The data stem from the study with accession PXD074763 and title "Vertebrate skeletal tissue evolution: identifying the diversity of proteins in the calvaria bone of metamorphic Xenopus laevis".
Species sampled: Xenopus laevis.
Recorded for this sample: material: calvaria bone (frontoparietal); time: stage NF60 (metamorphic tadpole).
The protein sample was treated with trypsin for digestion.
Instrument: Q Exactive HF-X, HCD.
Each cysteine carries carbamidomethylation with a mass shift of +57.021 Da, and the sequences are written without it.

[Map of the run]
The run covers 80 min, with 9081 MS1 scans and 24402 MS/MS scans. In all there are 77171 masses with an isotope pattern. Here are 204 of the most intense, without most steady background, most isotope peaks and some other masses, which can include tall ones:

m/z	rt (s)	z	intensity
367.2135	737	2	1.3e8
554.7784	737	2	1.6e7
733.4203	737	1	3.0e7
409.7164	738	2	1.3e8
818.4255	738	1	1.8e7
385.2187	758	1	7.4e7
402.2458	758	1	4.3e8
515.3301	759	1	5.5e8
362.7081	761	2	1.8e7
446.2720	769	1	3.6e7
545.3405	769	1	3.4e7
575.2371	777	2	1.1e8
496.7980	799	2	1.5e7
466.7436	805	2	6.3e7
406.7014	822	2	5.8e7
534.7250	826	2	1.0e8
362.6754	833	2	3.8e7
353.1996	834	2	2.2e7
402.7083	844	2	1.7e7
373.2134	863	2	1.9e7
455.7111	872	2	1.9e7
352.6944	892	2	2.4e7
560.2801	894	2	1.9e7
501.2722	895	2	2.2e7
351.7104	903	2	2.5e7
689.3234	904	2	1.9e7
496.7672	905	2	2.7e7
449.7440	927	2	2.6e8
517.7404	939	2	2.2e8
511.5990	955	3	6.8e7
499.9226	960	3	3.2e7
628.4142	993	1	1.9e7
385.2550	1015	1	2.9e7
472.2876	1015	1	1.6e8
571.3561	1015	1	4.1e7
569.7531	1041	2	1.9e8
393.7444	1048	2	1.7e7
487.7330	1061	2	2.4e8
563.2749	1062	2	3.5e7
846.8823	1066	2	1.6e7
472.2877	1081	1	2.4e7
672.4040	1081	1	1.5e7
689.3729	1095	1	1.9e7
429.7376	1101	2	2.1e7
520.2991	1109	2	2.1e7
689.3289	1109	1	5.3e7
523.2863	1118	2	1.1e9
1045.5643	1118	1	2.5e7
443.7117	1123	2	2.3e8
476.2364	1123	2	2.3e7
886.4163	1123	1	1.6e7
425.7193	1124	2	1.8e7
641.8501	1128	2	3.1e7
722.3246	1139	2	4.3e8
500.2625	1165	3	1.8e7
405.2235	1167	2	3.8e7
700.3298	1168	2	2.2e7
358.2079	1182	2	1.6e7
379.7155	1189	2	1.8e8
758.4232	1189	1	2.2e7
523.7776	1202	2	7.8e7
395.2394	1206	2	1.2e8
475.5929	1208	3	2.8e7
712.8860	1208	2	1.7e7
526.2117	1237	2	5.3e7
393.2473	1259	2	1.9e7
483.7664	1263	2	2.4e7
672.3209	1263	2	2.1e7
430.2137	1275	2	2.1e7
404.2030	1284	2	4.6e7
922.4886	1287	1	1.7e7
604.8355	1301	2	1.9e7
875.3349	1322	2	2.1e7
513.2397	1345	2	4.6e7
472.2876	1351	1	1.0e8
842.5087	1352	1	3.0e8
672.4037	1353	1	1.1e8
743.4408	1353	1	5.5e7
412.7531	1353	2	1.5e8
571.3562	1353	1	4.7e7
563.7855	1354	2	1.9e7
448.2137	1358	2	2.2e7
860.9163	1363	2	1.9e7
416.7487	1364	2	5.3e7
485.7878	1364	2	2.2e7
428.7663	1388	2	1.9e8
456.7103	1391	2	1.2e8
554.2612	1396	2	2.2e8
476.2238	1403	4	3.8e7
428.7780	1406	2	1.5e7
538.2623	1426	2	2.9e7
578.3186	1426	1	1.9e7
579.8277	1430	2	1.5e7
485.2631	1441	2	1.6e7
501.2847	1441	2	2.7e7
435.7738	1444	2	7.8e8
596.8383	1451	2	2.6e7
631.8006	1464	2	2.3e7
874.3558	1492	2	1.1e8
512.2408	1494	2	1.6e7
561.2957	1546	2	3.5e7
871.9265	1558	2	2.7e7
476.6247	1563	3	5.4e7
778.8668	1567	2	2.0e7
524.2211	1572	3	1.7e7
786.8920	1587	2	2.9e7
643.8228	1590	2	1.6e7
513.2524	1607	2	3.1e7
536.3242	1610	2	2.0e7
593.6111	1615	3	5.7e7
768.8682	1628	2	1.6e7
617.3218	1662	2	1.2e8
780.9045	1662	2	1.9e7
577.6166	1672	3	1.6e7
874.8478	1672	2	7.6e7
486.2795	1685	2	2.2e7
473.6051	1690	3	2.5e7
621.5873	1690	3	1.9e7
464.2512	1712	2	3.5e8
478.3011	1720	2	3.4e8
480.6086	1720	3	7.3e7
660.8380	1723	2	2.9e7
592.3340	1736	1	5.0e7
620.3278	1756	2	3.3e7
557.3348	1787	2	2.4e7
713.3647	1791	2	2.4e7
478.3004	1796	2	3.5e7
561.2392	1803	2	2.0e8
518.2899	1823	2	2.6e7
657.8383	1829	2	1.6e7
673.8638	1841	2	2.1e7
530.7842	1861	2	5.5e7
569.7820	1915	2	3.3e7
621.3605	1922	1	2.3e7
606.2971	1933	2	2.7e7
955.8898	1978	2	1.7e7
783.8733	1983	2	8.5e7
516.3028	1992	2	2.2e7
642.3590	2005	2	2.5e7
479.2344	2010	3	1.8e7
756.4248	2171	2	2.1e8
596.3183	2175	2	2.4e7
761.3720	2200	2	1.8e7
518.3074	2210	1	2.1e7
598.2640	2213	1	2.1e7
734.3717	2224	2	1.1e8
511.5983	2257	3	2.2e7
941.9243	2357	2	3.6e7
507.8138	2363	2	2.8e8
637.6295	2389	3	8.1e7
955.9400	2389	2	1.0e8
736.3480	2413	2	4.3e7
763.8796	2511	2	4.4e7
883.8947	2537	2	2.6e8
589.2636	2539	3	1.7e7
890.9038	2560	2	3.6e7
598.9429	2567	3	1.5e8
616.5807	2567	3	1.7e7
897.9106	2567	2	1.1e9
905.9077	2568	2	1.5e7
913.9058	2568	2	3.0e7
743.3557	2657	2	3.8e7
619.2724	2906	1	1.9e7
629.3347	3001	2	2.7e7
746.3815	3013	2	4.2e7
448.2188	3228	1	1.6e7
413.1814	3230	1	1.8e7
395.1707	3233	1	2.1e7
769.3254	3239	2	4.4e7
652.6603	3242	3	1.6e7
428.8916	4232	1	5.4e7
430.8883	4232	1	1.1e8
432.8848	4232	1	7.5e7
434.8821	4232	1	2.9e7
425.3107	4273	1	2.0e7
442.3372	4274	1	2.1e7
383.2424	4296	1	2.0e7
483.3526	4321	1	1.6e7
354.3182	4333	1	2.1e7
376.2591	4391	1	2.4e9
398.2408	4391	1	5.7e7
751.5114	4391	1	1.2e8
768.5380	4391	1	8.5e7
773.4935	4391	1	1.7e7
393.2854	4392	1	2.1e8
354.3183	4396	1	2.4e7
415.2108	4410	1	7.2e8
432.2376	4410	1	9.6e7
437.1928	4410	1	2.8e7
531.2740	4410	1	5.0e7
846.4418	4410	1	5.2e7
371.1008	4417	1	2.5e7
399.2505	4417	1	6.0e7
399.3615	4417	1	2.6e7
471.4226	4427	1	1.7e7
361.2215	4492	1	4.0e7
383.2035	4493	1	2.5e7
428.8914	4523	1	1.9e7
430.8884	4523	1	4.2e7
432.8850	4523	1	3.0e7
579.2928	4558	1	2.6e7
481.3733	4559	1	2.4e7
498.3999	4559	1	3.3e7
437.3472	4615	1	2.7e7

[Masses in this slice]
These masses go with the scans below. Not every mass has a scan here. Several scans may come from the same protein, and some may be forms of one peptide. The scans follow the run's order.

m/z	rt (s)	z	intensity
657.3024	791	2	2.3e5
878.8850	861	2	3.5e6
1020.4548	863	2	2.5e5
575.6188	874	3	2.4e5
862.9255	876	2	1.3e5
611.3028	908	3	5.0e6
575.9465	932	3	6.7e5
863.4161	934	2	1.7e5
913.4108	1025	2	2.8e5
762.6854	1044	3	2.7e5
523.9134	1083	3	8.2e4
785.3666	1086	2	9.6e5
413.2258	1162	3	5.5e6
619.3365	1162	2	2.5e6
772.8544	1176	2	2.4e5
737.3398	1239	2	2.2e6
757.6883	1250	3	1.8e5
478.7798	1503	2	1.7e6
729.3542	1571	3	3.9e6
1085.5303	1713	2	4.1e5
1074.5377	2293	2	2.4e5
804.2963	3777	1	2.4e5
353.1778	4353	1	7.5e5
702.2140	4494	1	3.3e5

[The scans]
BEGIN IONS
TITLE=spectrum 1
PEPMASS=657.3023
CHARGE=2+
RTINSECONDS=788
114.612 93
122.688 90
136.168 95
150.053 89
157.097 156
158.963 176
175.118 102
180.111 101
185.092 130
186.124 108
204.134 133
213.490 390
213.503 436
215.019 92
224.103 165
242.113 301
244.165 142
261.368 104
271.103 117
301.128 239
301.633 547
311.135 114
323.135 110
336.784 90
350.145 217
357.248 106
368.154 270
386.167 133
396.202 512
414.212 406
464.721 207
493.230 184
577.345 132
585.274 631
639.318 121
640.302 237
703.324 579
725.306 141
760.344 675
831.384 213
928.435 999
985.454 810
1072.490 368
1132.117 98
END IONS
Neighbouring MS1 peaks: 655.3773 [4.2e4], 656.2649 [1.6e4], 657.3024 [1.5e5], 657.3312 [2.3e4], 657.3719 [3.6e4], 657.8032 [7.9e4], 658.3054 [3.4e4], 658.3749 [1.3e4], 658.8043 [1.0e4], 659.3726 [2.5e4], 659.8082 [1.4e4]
Likeliest peptide: SGPSGPAGPSGEEGK (confidence 99%)
From: Collagen type I alpha 2 L homeolog isoform X1 (col1a2.L, A0A1L8FVR5)
What each peak is:
928.435: y10
985.454: y11
760.344: y8
585.274: y13^2
703.324: y7
1072.490: y12
242.113: b3
368.154: b5-H2O
831.384: y9
464.721: y10^2
493.230: y11^2
224.103: b3-H2O
157.097: PS-CO internal
386.167: b5
204.134: y2
185.092: PS internal
311.135: b4-H2O
186.124: y2-H2O

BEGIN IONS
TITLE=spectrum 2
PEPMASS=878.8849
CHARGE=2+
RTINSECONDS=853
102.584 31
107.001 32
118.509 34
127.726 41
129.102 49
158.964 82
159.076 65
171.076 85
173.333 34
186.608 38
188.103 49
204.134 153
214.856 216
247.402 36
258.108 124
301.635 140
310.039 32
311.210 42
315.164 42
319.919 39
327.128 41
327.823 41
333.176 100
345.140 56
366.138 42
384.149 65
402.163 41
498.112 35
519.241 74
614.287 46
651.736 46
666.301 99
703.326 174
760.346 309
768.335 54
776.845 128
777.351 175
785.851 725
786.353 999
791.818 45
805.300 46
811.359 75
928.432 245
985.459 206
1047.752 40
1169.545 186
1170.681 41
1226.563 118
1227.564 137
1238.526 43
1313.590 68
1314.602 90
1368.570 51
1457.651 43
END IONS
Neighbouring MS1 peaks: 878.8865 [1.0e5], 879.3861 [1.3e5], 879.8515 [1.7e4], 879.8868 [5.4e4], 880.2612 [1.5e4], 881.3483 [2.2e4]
Compared with scan 1, this peptide measures about 443.17 Da heavier. Shared peaks include that scan's y2, y7, y8, y10 and y11.
Likeliest peptide: GEP[Oxidation]GSSGPSGPAGPSGEEGK (confidence 90%)
From: Collagen type I alpha 2 L homeolog isoform X1 (col1a2.L, A0A1L8FVR5)
What each peak is:
786.353: y18^2 M+1
785.851: y18^2
760.346: y8
928.432: y10
985.459: y11
1169.545: y13
777.351: y18-H2O^2 M+1
703.326: y7
204.134: y2
1227.564: y14 M+1
776.845: y18-H2O^2
258.108: P[Oxidation]GS internal
1226.563: y14
333.176: y3
1314.602: y15 M+1
171.076: P[Oxidation]G internal
519.241: y5
1313.590: y15
159.076: a2
345.140: P[Oxidation]GSS internal
129.102: y1-H2O
1457.651: y17
1238.526: b15
315.164: y3-H2O
402.163: P[Oxidation]GSSG internal

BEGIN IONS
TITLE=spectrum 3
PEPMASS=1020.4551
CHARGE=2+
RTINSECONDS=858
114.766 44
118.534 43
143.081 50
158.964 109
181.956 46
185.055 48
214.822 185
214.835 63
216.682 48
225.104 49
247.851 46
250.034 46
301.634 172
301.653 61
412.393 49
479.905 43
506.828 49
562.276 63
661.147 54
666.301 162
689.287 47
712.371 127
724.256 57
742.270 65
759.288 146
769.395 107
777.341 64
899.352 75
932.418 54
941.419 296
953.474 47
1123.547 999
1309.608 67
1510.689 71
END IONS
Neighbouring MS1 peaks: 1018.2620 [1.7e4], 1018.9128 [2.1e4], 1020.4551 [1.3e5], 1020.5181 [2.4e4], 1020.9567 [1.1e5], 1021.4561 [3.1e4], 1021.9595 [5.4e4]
Likeliest peptide: GTP[Oxidation]GGSGSNGEP[Oxidation]GPSGPP[Oxidation]GAAGAR (confidence 35%)
From: Collagen type I alpha 2 L homeolog isoform X1 (col1a2.L, A0A1L8FVR5), if the peptide is right
What each peak is:
1123.547: y13
941.419: y22^2
712.371: y8
769.395: y9
899.352: b11-H2O
1510.689: y17
1309.608: y15
562.276: y13^2
932.418: y22-H2O^2
143.081: AA internal
953.474: y11

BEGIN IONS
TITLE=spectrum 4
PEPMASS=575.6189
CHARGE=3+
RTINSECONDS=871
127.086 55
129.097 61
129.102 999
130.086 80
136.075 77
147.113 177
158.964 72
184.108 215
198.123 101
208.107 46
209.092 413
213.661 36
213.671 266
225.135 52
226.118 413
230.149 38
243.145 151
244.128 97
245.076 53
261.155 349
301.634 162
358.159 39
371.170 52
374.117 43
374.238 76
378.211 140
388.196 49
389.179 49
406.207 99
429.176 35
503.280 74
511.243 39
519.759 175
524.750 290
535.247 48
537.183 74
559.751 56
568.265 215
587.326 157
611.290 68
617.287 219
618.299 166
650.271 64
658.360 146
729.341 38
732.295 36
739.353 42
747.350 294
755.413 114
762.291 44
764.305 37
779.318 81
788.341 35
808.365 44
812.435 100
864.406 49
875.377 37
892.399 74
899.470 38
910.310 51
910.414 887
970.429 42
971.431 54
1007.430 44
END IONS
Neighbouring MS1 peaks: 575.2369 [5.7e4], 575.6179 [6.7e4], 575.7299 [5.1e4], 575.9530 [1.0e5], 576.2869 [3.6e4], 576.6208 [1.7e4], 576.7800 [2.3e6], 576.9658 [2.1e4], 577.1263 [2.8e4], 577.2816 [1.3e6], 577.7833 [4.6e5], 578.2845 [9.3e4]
Likeliest peptide: RGPNGEAGSSGPAGNAGIR (confidence 90%)
From: Collagen type I alpha 2 L homeolog isoform X1 (col1a2.L, A0A1L8FVR5)
What each peak is:
747.350: y17-H2O^2
587.326: y6
658.360: y7
378.211: y8^2
755.413: y8
812.435: y9
611.290: b6
808.365: b9-H2O
970.429: b11
739.353: b8
899.470: y10

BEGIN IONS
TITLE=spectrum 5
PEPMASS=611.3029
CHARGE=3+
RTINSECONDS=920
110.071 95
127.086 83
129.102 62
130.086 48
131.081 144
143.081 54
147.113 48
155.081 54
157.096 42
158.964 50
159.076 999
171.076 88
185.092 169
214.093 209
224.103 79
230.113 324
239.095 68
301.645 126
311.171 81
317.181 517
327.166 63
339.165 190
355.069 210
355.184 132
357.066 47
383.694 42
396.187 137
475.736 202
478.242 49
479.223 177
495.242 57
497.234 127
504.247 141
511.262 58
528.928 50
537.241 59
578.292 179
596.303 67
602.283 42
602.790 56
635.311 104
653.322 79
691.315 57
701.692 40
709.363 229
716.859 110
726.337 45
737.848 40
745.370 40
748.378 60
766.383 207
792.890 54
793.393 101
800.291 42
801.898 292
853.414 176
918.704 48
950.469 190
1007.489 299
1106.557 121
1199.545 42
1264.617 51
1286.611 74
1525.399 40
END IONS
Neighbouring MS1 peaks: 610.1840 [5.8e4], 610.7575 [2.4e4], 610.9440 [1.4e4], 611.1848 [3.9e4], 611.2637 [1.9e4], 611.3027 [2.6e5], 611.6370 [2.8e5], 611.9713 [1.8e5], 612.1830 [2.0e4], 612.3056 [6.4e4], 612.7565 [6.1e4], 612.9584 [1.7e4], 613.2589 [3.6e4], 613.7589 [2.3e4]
Likeliest peptide: TGAP[Oxidation]GPAGTVGPSGPTGHP[Oxidation]GK (confidence 75%)
From: Collagen type I alpha 2 L homeolog isoform X1 (col1a2.L, A0A1L8FVR5), if the peptide is right
What each peak is:
159.076: b2
317.181: y3
230.113: b3
1007.489: y11
801.898: y18^2
709.363: y7
766.383: y8
475.736: y10^2
339.165: AP[Oxidation]GP internal
950.469: y10
479.223: b6-H2O
853.414: y9
185.092: AP[Oxidation] internal
131.081: a2
504.247: y11^2
396.187: P[Oxidation]GPAG internal
355.184: y7^2
497.234: b6
1106.557: y12
716.859: y16^2
793.393: y18-H2O^2 M+1
110.071: immonium H
171.076: P[Oxidation]G internal
127.086: GP-CO internal
327.166: PAGT internal
129.102: y1-H2O
748.378: y8-H2O
511.262: y5
495.242: y11-H2O^2
792.890: y18-H2O^2
143.081: P[Oxidation]G-CO internal
155.081: GP internal
1264.617: y14
147.113: y1
130.086: y1-NH3
726.337: b9
157.096: VG internal
383.694: y8^2
745.370: y17^2

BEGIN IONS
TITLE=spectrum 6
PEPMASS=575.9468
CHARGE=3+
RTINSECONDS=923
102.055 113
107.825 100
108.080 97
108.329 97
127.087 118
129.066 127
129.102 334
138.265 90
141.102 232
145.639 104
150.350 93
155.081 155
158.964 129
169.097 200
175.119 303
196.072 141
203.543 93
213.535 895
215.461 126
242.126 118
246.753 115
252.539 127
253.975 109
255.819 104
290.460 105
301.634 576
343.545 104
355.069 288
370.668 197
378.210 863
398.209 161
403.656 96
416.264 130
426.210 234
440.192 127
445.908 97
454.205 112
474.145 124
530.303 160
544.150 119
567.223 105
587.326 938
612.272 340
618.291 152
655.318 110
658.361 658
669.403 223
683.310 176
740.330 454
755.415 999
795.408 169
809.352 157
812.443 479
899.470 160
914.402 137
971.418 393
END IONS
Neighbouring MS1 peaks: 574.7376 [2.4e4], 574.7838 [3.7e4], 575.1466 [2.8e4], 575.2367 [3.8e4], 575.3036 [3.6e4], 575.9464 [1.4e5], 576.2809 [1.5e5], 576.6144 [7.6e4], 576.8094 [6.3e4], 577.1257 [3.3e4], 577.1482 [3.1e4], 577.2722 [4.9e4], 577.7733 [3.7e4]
Against scan 4, this peptide measures about 0.98 Da heavier. The peaks in common include that scan's y6, y7, y8, y8^2, y9 and y10. Shifted by that mass: scan 4's b6 to 612.272, b8 to 740.330, b11 to 971.418.
Likeliest peptide: RGPN[Deamidated]GEAGSSGPAGNAGIR (confidence 95%)
From: Collagen type I alpha 2 L homeolog isoform X1 (col1a2.L, A0A1L8FVR5)
What each peak is:
755.415: y8
587.326: y6
378.210: y8^2
658.361: y7
812.443: y9
740.330: b8
971.418: b11
612.272: b6
175.119: y1
426.210: b4
141.102: PA-CO internal
169.097: PA internal
370.668: b8^2
683.310: b7
795.408: y9-NH3
398.209: y9-NH3^2
530.303: y5
899.470: y10
809.352: b9-H2O
155.081: GP internal
914.402: b10
416.264: y4
129.066: AG internal
127.087: GP-CO internal
102.055: immonium E
655.318: a7

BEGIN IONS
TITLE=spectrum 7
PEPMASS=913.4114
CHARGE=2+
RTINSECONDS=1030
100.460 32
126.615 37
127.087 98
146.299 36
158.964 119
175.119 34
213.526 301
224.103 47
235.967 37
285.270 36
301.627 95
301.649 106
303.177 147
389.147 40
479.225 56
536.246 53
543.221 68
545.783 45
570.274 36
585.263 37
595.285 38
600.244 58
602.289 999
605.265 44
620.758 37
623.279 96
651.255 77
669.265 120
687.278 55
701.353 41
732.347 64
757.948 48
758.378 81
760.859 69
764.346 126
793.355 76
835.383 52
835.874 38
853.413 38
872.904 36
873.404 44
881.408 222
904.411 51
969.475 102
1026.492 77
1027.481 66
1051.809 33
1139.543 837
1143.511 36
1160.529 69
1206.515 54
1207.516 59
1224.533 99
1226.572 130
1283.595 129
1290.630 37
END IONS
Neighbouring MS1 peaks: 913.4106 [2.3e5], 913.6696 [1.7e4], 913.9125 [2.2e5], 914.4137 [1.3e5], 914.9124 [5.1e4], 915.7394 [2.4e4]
Likeliest peptide: GPSGPM[Oxidation]GSP[Oxidation]GPNGVP[Oxidation]GEAGR (confidence 60%); alternatively GPSGP[Oxidation]MGSP[Oxidation]GPNGVP[Oxidation]GEAGR (confidence 10%)
From: Collagen type I alpha 2 L homeolog isoform X1 (col1a2.L, A0A1L8FVR5), if the peptide is right
What each peak is (best match):
602.289: y6
1139.543: y12
881.408: precursor-CH4SO^2
303.177: y3
1226.572: y13
1283.595: y14
764.346: y16^2
669.265: b8-H2O
969.475: y10
1224.533: b14
127.087: a2
623.279: b8-CH4SO
758.378: y8
1026.492: y11
1160.529: b14-CH4SO
543.221: b6
732.347: y16-CH4SO^2
1207.516: b14-H2O M+1
600.244: b7
479.225: b6-CH4SO
687.278: b8
1206.515: b14-H2O
536.246: b7-CH4SO
904.411: precursor-H2O^2
224.103: b3-H2O
701.353: y7
389.147: SGPM[Oxidation] internal
585.263: y6-NH3
570.274: y12^2
175.119: y1

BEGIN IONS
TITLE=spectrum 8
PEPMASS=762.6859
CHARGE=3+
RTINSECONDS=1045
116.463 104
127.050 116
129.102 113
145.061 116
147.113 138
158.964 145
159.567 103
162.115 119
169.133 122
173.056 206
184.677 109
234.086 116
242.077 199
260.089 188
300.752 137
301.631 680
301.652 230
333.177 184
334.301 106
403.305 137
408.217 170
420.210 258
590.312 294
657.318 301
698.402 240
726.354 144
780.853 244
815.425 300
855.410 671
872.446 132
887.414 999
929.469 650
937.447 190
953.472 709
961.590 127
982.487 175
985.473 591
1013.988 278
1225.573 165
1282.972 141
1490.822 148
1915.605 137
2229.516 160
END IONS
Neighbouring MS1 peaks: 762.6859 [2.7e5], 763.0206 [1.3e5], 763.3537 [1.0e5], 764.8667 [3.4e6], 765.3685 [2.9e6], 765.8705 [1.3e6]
Likeliest peptide: GDSGPVGRP[Oxidation]GEQGM[Oxidation]GGPQGLSGEK (confidence 70%)
From: Collagen type I alpha 2 L homeolog isoform X1 (col1a2.L, A0A1L8FVR5), if the peptide is right
What each peak is:
887.414: y18^2
953.472: y20-CH4SO^2
855.410: y18-CH4SO^2
929.469: y10
985.473: y20^2
815.425: y8
590.312: y6
1013.988: y21^2
420.210: y4
780.853: y16^2
173.056: b2
242.077: b3-H2O
260.089: b3
333.177: y3
408.217: y8^2
726.354: b8
147.113: y1
872.446: y9
145.061: a2
129.102: y1-H2O

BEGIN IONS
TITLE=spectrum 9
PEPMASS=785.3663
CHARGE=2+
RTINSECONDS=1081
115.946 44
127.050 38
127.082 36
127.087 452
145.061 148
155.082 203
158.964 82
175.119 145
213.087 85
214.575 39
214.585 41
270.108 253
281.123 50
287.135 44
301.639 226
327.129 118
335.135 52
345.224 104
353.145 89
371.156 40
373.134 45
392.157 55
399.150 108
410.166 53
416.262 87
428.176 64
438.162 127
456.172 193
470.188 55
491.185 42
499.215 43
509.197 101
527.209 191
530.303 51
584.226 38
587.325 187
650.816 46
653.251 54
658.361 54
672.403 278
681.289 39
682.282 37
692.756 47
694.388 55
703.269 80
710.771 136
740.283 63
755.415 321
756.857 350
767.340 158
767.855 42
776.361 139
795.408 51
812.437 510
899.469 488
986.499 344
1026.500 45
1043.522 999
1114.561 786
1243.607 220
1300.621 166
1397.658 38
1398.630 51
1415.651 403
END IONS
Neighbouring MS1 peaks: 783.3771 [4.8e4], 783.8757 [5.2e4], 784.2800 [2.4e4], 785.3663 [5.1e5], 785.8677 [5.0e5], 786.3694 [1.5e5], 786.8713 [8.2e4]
Against scan 6, this peptide measures about 156.10 Da lighter. Shared peaks include that scan's y1, y4, y5, y6, y7, y8, y9 and y10. Moved by the same mass: scan 6's b4 to 270.108 (b3 here), b6 to 456.172 (b5 here), b7 to 527.209 (b6 here), b8 to 584.226 (b7 here).
Likeliest peptide: GPN[Deamidated]GEAGSSGPAGNAGIR (confidence 99%)
From: Collagen type I alpha 2 L homeolog isoform X1 (col1a2.L, A0A1L8FVR5)
What each peak is:
1043.522: y12
1114.561: y13
812.437: y9
899.469: y10
127.087: a2
1415.651: y16
756.857: y17^2
986.499: y11
755.415: y8
270.108: b3
1243.607: y14
155.082: b2
456.172: b5
527.209: b6
587.325: y6
1300.621: y15
145.061: GS internal
175.119: y1
776.361: precursor-H2O^2
438.162: b5-H2O
327.129: b4
399.150: PN[Deamidated]GE internal
345.224: y3
509.197: b6-H2O
416.262: y4
213.087: PN[Deamidated] internal
428.176: a5
740.283: b9-H2O
470.188: PN[Deamidated]GEA internal
653.251: b8-H2O
658.361: y7
795.408: y9-NH3
1398.630: y16-NH3
530.303: y5
650.816: y15^2
373.134: N[Deamidated]GEA internal
1026.500: y12-NH3
499.215: a6
127.050: GS-H2O internal
584.226: b7

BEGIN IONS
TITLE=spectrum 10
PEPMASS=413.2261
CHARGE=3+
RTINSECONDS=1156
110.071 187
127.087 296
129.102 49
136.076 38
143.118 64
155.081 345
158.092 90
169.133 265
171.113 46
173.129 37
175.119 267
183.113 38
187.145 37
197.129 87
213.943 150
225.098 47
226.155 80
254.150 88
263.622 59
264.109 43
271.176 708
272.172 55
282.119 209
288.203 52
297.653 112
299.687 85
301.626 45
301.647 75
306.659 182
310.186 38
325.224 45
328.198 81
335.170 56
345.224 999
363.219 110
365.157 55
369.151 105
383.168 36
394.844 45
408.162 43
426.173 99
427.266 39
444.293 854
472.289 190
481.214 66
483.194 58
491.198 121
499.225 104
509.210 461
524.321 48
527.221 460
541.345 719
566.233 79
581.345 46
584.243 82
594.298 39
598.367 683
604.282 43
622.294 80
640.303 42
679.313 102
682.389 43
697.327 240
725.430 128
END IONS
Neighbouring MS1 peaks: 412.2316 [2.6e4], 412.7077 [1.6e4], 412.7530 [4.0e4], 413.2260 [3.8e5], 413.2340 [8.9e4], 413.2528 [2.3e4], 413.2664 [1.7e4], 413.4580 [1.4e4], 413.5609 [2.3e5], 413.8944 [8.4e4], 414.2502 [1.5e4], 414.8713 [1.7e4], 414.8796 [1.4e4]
Likeliest peptide: SGHSGTIGPVGLR (confidence 99%)
From: Collagen type I alpha 2 L homeolog isoform X1 (col1a2.L, A0A1L8FVR5)
What each peak is:
345.224: y3
444.293: y4
541.345: y5
271.176: y5^2
598.367: y6
509.210: b6-H2O
527.221: b6
155.081: GP internal
127.087: GP-CO internal
175.119: y1
169.133: PV-CO internal
697.327: b8
282.119: b3
110.071: immonium H
369.151: b4
499.225: a6
679.313: b8-H2O
426.173: b5
158.092: y1-NH3
254.150: GPV internal
197.129: PV internal
299.687: y6^2
328.198: y3-NH3
622.294: b7-H2O
143.118: IG-CO internal
288.203: y2
524.321: y5-NH3
225.098: HS internal
581.345: y6-NH3
171.113: IG internal
264.109: b3-H2O
408.162: b5-H2O
640.303: b7
427.266: y4-NH3
383.168: HSGT internal

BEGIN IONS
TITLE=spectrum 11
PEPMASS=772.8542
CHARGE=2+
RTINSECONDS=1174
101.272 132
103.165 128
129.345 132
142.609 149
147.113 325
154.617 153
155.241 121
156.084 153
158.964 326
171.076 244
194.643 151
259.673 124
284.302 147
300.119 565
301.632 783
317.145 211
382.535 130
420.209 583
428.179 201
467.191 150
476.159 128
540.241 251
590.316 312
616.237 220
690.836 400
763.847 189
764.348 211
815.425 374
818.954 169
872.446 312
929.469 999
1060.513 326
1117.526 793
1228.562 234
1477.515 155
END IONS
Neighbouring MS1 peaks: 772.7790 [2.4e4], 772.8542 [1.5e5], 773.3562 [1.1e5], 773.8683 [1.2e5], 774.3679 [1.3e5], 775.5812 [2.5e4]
Likeliest peptide: P[Oxidation]GEQGMGGPQGLSGEK (confidence 95%)
From: Collagen type I alpha 2 L homeolog isoform X1 (col1a2.L, A0A1L8FVR5)
What each peak is:
929.469: y10
1117.526: y12
420.209: y4
300.119: b3
815.425: y8
1060.513: y11
147.113: y1
590.316: y6
872.446: y9
171.076: b2
1228.562: y13-NH3
616.237: b6
764.348: precursor-NH3^2
428.179: b4
763.847: precursor-H2O^2
467.191: b5-H2O

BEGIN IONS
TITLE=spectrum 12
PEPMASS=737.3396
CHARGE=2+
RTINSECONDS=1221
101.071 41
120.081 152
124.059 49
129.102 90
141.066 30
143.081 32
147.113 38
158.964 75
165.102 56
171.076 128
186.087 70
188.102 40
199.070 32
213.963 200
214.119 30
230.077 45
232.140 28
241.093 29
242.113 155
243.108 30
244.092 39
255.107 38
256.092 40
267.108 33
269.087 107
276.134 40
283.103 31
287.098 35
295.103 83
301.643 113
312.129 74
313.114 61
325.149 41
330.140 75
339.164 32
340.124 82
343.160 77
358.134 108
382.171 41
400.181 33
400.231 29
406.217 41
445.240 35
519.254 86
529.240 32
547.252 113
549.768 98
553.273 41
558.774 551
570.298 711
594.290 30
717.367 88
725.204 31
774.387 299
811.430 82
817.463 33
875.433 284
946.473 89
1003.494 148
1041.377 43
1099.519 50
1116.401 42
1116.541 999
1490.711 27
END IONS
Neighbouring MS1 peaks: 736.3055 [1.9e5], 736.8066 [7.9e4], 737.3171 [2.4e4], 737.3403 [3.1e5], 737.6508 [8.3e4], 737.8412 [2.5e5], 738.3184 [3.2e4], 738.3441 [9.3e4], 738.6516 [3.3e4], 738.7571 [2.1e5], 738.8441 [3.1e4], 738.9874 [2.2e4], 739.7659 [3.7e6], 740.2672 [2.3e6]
Likeliest peptide: GDGGAP[Oxidation]GATGFP[Oxidation]GPAGR (confidence 75%)
From: Collagen type I alpha 2 L homeolog isoform X1 (col1a2.L, A0A1L8FVR5), if the peptide is right
What each peak is:
1116.541: y12
570.298: y6
558.774: y12^2
774.387: y8
875.433: y9
242.113: GAP[Oxidation] internal
120.081: immonium F
1003.494: y11
171.076: P[Oxidation]G internal
547.252: P[Oxidation]GATGF internal
358.134: b5
269.087: b4-H2O
549.768: y12-H2O^2
946.473: y10
717.367: y7
340.124: b5-H2O
343.160: P[Oxidation]GAT internal
330.140: a5
186.087: GGA internal
1099.519: y12-NH3
230.077: b3
553.273: y6-NH3
287.098: b4
400.181: P[Oxidation]GATG internal
143.081: P[Oxidation]G-CO internal
339.164: P[Oxidation]GPA internal
594.290: y13^2
400.231: y4
232.140: y2

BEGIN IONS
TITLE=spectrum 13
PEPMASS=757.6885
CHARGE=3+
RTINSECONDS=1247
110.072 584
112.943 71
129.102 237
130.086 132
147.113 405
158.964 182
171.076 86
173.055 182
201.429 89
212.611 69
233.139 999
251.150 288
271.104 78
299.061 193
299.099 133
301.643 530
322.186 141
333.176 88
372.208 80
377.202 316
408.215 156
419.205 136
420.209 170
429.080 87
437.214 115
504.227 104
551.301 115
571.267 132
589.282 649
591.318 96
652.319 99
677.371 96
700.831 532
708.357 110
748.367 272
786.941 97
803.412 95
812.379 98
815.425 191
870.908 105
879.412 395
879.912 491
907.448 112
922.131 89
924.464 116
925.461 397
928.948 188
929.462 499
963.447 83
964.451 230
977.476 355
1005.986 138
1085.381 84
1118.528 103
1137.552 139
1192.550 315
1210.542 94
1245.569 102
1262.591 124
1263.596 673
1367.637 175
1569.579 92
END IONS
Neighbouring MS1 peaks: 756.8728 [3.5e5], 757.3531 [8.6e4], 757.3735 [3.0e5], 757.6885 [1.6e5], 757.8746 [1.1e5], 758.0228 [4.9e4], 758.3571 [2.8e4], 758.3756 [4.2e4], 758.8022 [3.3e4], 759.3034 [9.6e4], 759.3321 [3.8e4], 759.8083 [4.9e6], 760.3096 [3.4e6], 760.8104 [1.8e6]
Likeliest peptide: GDSGPVGRP[Oxidation]GEQGMGGPQGLSGEK with an M+1 precursor (confidence 95%)
From: Collagen type I alpha 2 L homeolog isoform X1 (col1a2.L, A0A1L8FVR5)
What each peak is:
929.462: y10
879.912: y18^2 M+1
147.113: y1
879.412: y18^2
977.476: y20^2
129.102: y1-H2O
815.425: y8
928.948: y19^2
173.055: b2
420.209: y4
408.215: y8^2
1005.986: y21^2
299.099: b4-H2O
130.086: y1-NH3
870.908: y18-NH3^2
504.227: b11-H2O^2
1210.542: b13
333.176: y3

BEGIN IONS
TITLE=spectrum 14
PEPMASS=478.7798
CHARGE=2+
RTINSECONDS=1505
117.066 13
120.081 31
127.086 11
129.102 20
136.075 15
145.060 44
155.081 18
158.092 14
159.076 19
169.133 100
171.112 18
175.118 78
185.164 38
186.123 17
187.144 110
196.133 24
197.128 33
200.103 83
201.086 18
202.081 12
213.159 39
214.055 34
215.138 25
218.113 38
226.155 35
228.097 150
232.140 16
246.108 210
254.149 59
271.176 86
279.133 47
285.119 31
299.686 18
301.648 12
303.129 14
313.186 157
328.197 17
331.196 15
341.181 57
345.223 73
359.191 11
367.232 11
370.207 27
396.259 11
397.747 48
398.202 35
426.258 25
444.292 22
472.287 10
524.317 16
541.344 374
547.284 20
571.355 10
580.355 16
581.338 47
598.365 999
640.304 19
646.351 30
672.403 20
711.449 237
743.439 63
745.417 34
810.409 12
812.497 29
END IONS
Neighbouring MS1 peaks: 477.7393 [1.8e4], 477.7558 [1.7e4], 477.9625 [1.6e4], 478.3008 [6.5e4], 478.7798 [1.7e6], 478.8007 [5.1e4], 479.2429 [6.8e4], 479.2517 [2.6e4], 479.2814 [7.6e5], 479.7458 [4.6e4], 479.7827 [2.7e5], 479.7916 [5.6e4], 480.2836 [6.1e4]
Relative to scan 10, this peptide measures about 281.11 Da lighter. The peaks in common include that scan's y1, y3, y4, y5, y5^2, y6 and y6^2. Shifted by that mass: that scan's b5 to 145.060 (b2 here), b6 to 246.108 (b3 here), b7 to 359.191 (b4 here).
Likeliest peptide: SGTIGPVGLR (confidence 99%)
From: Collagen type I alpha 2 L homeolog isoform X1 (col1a2.L, A0A1L8FVR5)
What each peak is:
598.365: y6
541.344: y5
711.449: y7
246.108: b3
228.097: b3-H2O
187.144: TI-CO internal
169.133: PV-CO internal
271.176: y5^2
175.118: y1
345.223: y3
254.149: GPV internal
341.181: b4-H2O
397.747: y8-H2O^2
581.338: y6-NH3
145.060: b2
218.113: a3
398.202: b5-H2O
197.128: PV internal
812.497: y8
426.258: y9-H2O^2
215.138: TI internal
444.292: y4
159.076: GT internal
299.686: y6^2
155.081: GP internal
171.112: IG internal
328.197: y3-NH3
524.317: y5-NH3
331.196: a4
158.092: y1-NH3
117.066: a2
127.086: GP-CO internal
367.232: IGPV internal
359.191: b4

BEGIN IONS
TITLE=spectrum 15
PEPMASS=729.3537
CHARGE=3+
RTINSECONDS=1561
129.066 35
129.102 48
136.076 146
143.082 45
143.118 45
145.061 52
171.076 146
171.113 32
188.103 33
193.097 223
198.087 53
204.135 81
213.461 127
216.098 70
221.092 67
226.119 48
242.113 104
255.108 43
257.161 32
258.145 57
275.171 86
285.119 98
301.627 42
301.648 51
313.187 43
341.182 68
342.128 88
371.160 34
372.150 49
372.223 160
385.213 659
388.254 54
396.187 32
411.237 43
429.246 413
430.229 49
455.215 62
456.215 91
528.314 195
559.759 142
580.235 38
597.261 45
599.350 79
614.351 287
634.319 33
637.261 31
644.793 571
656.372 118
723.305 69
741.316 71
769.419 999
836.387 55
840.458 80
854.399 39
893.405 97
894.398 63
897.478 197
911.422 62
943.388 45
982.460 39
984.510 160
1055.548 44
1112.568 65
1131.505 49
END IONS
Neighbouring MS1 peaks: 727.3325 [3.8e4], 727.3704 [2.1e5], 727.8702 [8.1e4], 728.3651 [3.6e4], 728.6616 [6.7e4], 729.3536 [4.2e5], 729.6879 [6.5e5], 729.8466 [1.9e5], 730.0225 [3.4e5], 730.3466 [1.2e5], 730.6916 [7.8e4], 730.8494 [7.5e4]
Likeliest peptide: GYP[Oxidation]GNSGPAGSLGASGAP[Oxidation]GAVGPAGK (confidence 60%)
From: Collagen type I alpha 2 L homeolog isoform X1 (col1a2.L, A0A1L8FVR5), if the peptide is right
What each peak is:
769.419: y9
385.213: y9^2
429.246: y5
193.097: a2
897.478: y11
528.314: y6
984.510: y12
372.223: y4
171.076: P[Oxidation]G internal
136.076: immonium Y
656.372: y8
242.113: SGP internal
285.119: P[Oxidation]GN internal
275.171: y3
204.135: y2
840.458: y10
599.350: y7
216.098: AGS internal
341.182: P[Oxidation]GAV internal
221.092: b2
1112.568: y14
258.145: y3-NH3
198.087: AGS-H2O internal
145.061: SG internal
1131.505: b13
372.150: P[Oxidation]GNS internal
226.119: GPA internal
129.102: y1-H2O
143.082: P[Oxidation]G-CO internal
943.388: b11-H2O
143.118: LG-CO internal
1055.548: y13
129.066: AG internal
171.113: LG internal
257.161: y3-H2O

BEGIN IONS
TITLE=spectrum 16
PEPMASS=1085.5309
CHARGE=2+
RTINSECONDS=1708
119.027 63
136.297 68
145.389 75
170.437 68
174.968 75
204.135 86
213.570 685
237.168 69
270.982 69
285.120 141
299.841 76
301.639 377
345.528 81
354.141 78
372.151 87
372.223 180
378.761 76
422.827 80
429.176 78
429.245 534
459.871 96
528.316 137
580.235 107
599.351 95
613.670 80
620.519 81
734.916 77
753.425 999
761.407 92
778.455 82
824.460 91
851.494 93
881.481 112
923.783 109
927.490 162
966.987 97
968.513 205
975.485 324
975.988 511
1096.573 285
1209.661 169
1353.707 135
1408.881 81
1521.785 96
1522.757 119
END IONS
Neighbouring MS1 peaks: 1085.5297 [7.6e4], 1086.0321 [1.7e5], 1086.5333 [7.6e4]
Likeliest peptide: GYP[Oxidation]GNSGPAGSLGASGAPGAVGPAGK (confidence 70%)
From: Collagen type I alpha 2 L homeolog isoform X1 (col1a2.L, A0A1L8FVR5), if the peptide is right
What each peak is:
753.425: y9
429.245: y5
975.988: y24^2 M+1
975.485: y24^2
1096.573: y14
968.513: y12
372.223: y4
1209.661: y15
285.120: P[Oxidation]GN internal
528.316: y6
1353.707: y17
881.481: y11
1521.785: y19
599.351: y7
761.407: y19^2
824.460: y10
372.151: P[Oxidation]GNS internal
204.135: y2

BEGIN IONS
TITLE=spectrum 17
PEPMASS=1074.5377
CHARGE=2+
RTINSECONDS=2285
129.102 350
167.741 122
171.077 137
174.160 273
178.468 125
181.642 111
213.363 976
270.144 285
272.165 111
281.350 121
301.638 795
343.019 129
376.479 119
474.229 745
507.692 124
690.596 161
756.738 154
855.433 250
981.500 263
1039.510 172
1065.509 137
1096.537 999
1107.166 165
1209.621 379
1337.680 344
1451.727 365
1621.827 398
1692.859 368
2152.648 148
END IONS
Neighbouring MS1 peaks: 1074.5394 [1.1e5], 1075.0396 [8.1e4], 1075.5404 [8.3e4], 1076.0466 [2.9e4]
Likeliest peptide: GEP[Oxidation]GVAGLNGALGPSGPGGIP[Oxidation]GER (confidence 40%)
From: Collagen type I alpha 2 L homeolog isoform X1 (col1a2.L, A0A1L8FVR5), if the peptide is right
What each peak is:
1096.537: y12
474.229: y4
1621.827: y18
1209.621: y13
1692.859: y19
1451.727: y16
1337.680: y15
270.144: P[Oxidation]GV internal
981.500: y22^2
855.433: y9
1039.510: y11
171.077: P[Oxidation]G internal

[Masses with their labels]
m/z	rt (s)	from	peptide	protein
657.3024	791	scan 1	SGPSGPAGPSGEEGK	col1a2.L
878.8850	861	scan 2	GEP[Oxidation]GSSGPSGPAGPSGEEGK	col1a2.L
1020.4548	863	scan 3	GTP[Oxidation]GGSGSNGEP[Oxidation]GPSGPP[Oxidation]GAAGAR (only a guess)	col1a2.L, if the peptide is right
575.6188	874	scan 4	RGPNGEAGSSGPAGNAGIR	col1a2.L
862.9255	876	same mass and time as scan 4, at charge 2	RGPNGEAGSSGPAGNAGIR	col1a2.L
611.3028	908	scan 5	TGAP[Oxidation]GPAGTVGPSGPTGHP[Oxidation]GK (uncertain)	col1a2.L, if the peptide is right
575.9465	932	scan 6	RGPN[Deamidated]GEAGSSGPAGNAGIR	col1a2.L
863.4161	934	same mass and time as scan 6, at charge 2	RGPN[Deamidated]GEAGSSGPAGNAGIR	col1a2.L
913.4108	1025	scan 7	GPSGPM[Oxidation]GSP[Oxidation]GPNGVP[Oxidation]GEAGR (uncertain)	col1a2.L, if the peptide is right
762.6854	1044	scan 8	GDSGPVGRP[Oxidation]GEQGM[Oxidation]GGPQGLSGEK (uncertain)	col1a2.L, if the peptide is right
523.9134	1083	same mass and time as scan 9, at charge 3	GPN[Deamidated]GEAGSSGPAGNAGIR	col1a2.L
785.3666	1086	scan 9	GPN[Deamidated]GEAGSSGPAGNAGIR	col1a2.L
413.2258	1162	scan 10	SGHSGTIGPVGLR	col1a2.L
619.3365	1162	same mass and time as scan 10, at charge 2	SGHSGTIGPVGLR	col1a2.L
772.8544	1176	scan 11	P[Oxidation]GEQGMGGPQGLSGEK	col1a2.L
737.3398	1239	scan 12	GDGGAP[Oxidation]GATGFP[Oxidation]GPAGR (uncertain)	col1a2.L, if the peptide is right
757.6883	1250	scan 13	GDSGPVGRP[Oxidation]GEQGMGGPQGLSGEK with an M+1 precursor	col1a2.L
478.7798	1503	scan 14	SGTIGPVGLR	col1a2.L
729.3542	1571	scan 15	GYP[Oxidation]GNSGPAGSLGASGAP[Oxidation]GAVGPAGK (uncertain)	col1a2.L, if the peptide is right
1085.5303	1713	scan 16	GYP[Oxidation]GNSGPAGSLGASGAPGAVGPAGK (uncertain)	col1a2.L, if the peptide is right
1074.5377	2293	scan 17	GEP[Oxidation]GVAGLNGALGPSGPGGIP[Oxidation]GER (only a guess)	col1a2.L, if the peptide is right
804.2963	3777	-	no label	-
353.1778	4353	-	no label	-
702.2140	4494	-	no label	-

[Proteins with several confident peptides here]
- Scans 1, 2, 4, 6, 9, 10, 11, 13 and 14: 8 peptides of Collagen type I alpha 2 L homeolog isoform X1 (col1a2.L, A0A1L8FVR5). These scans cover residues 356-394, 818-841 and 1063-1075 of its 1358 residues. Scans 3, 5, 7, 8, 12, 15, 16 and 17 may belong here too.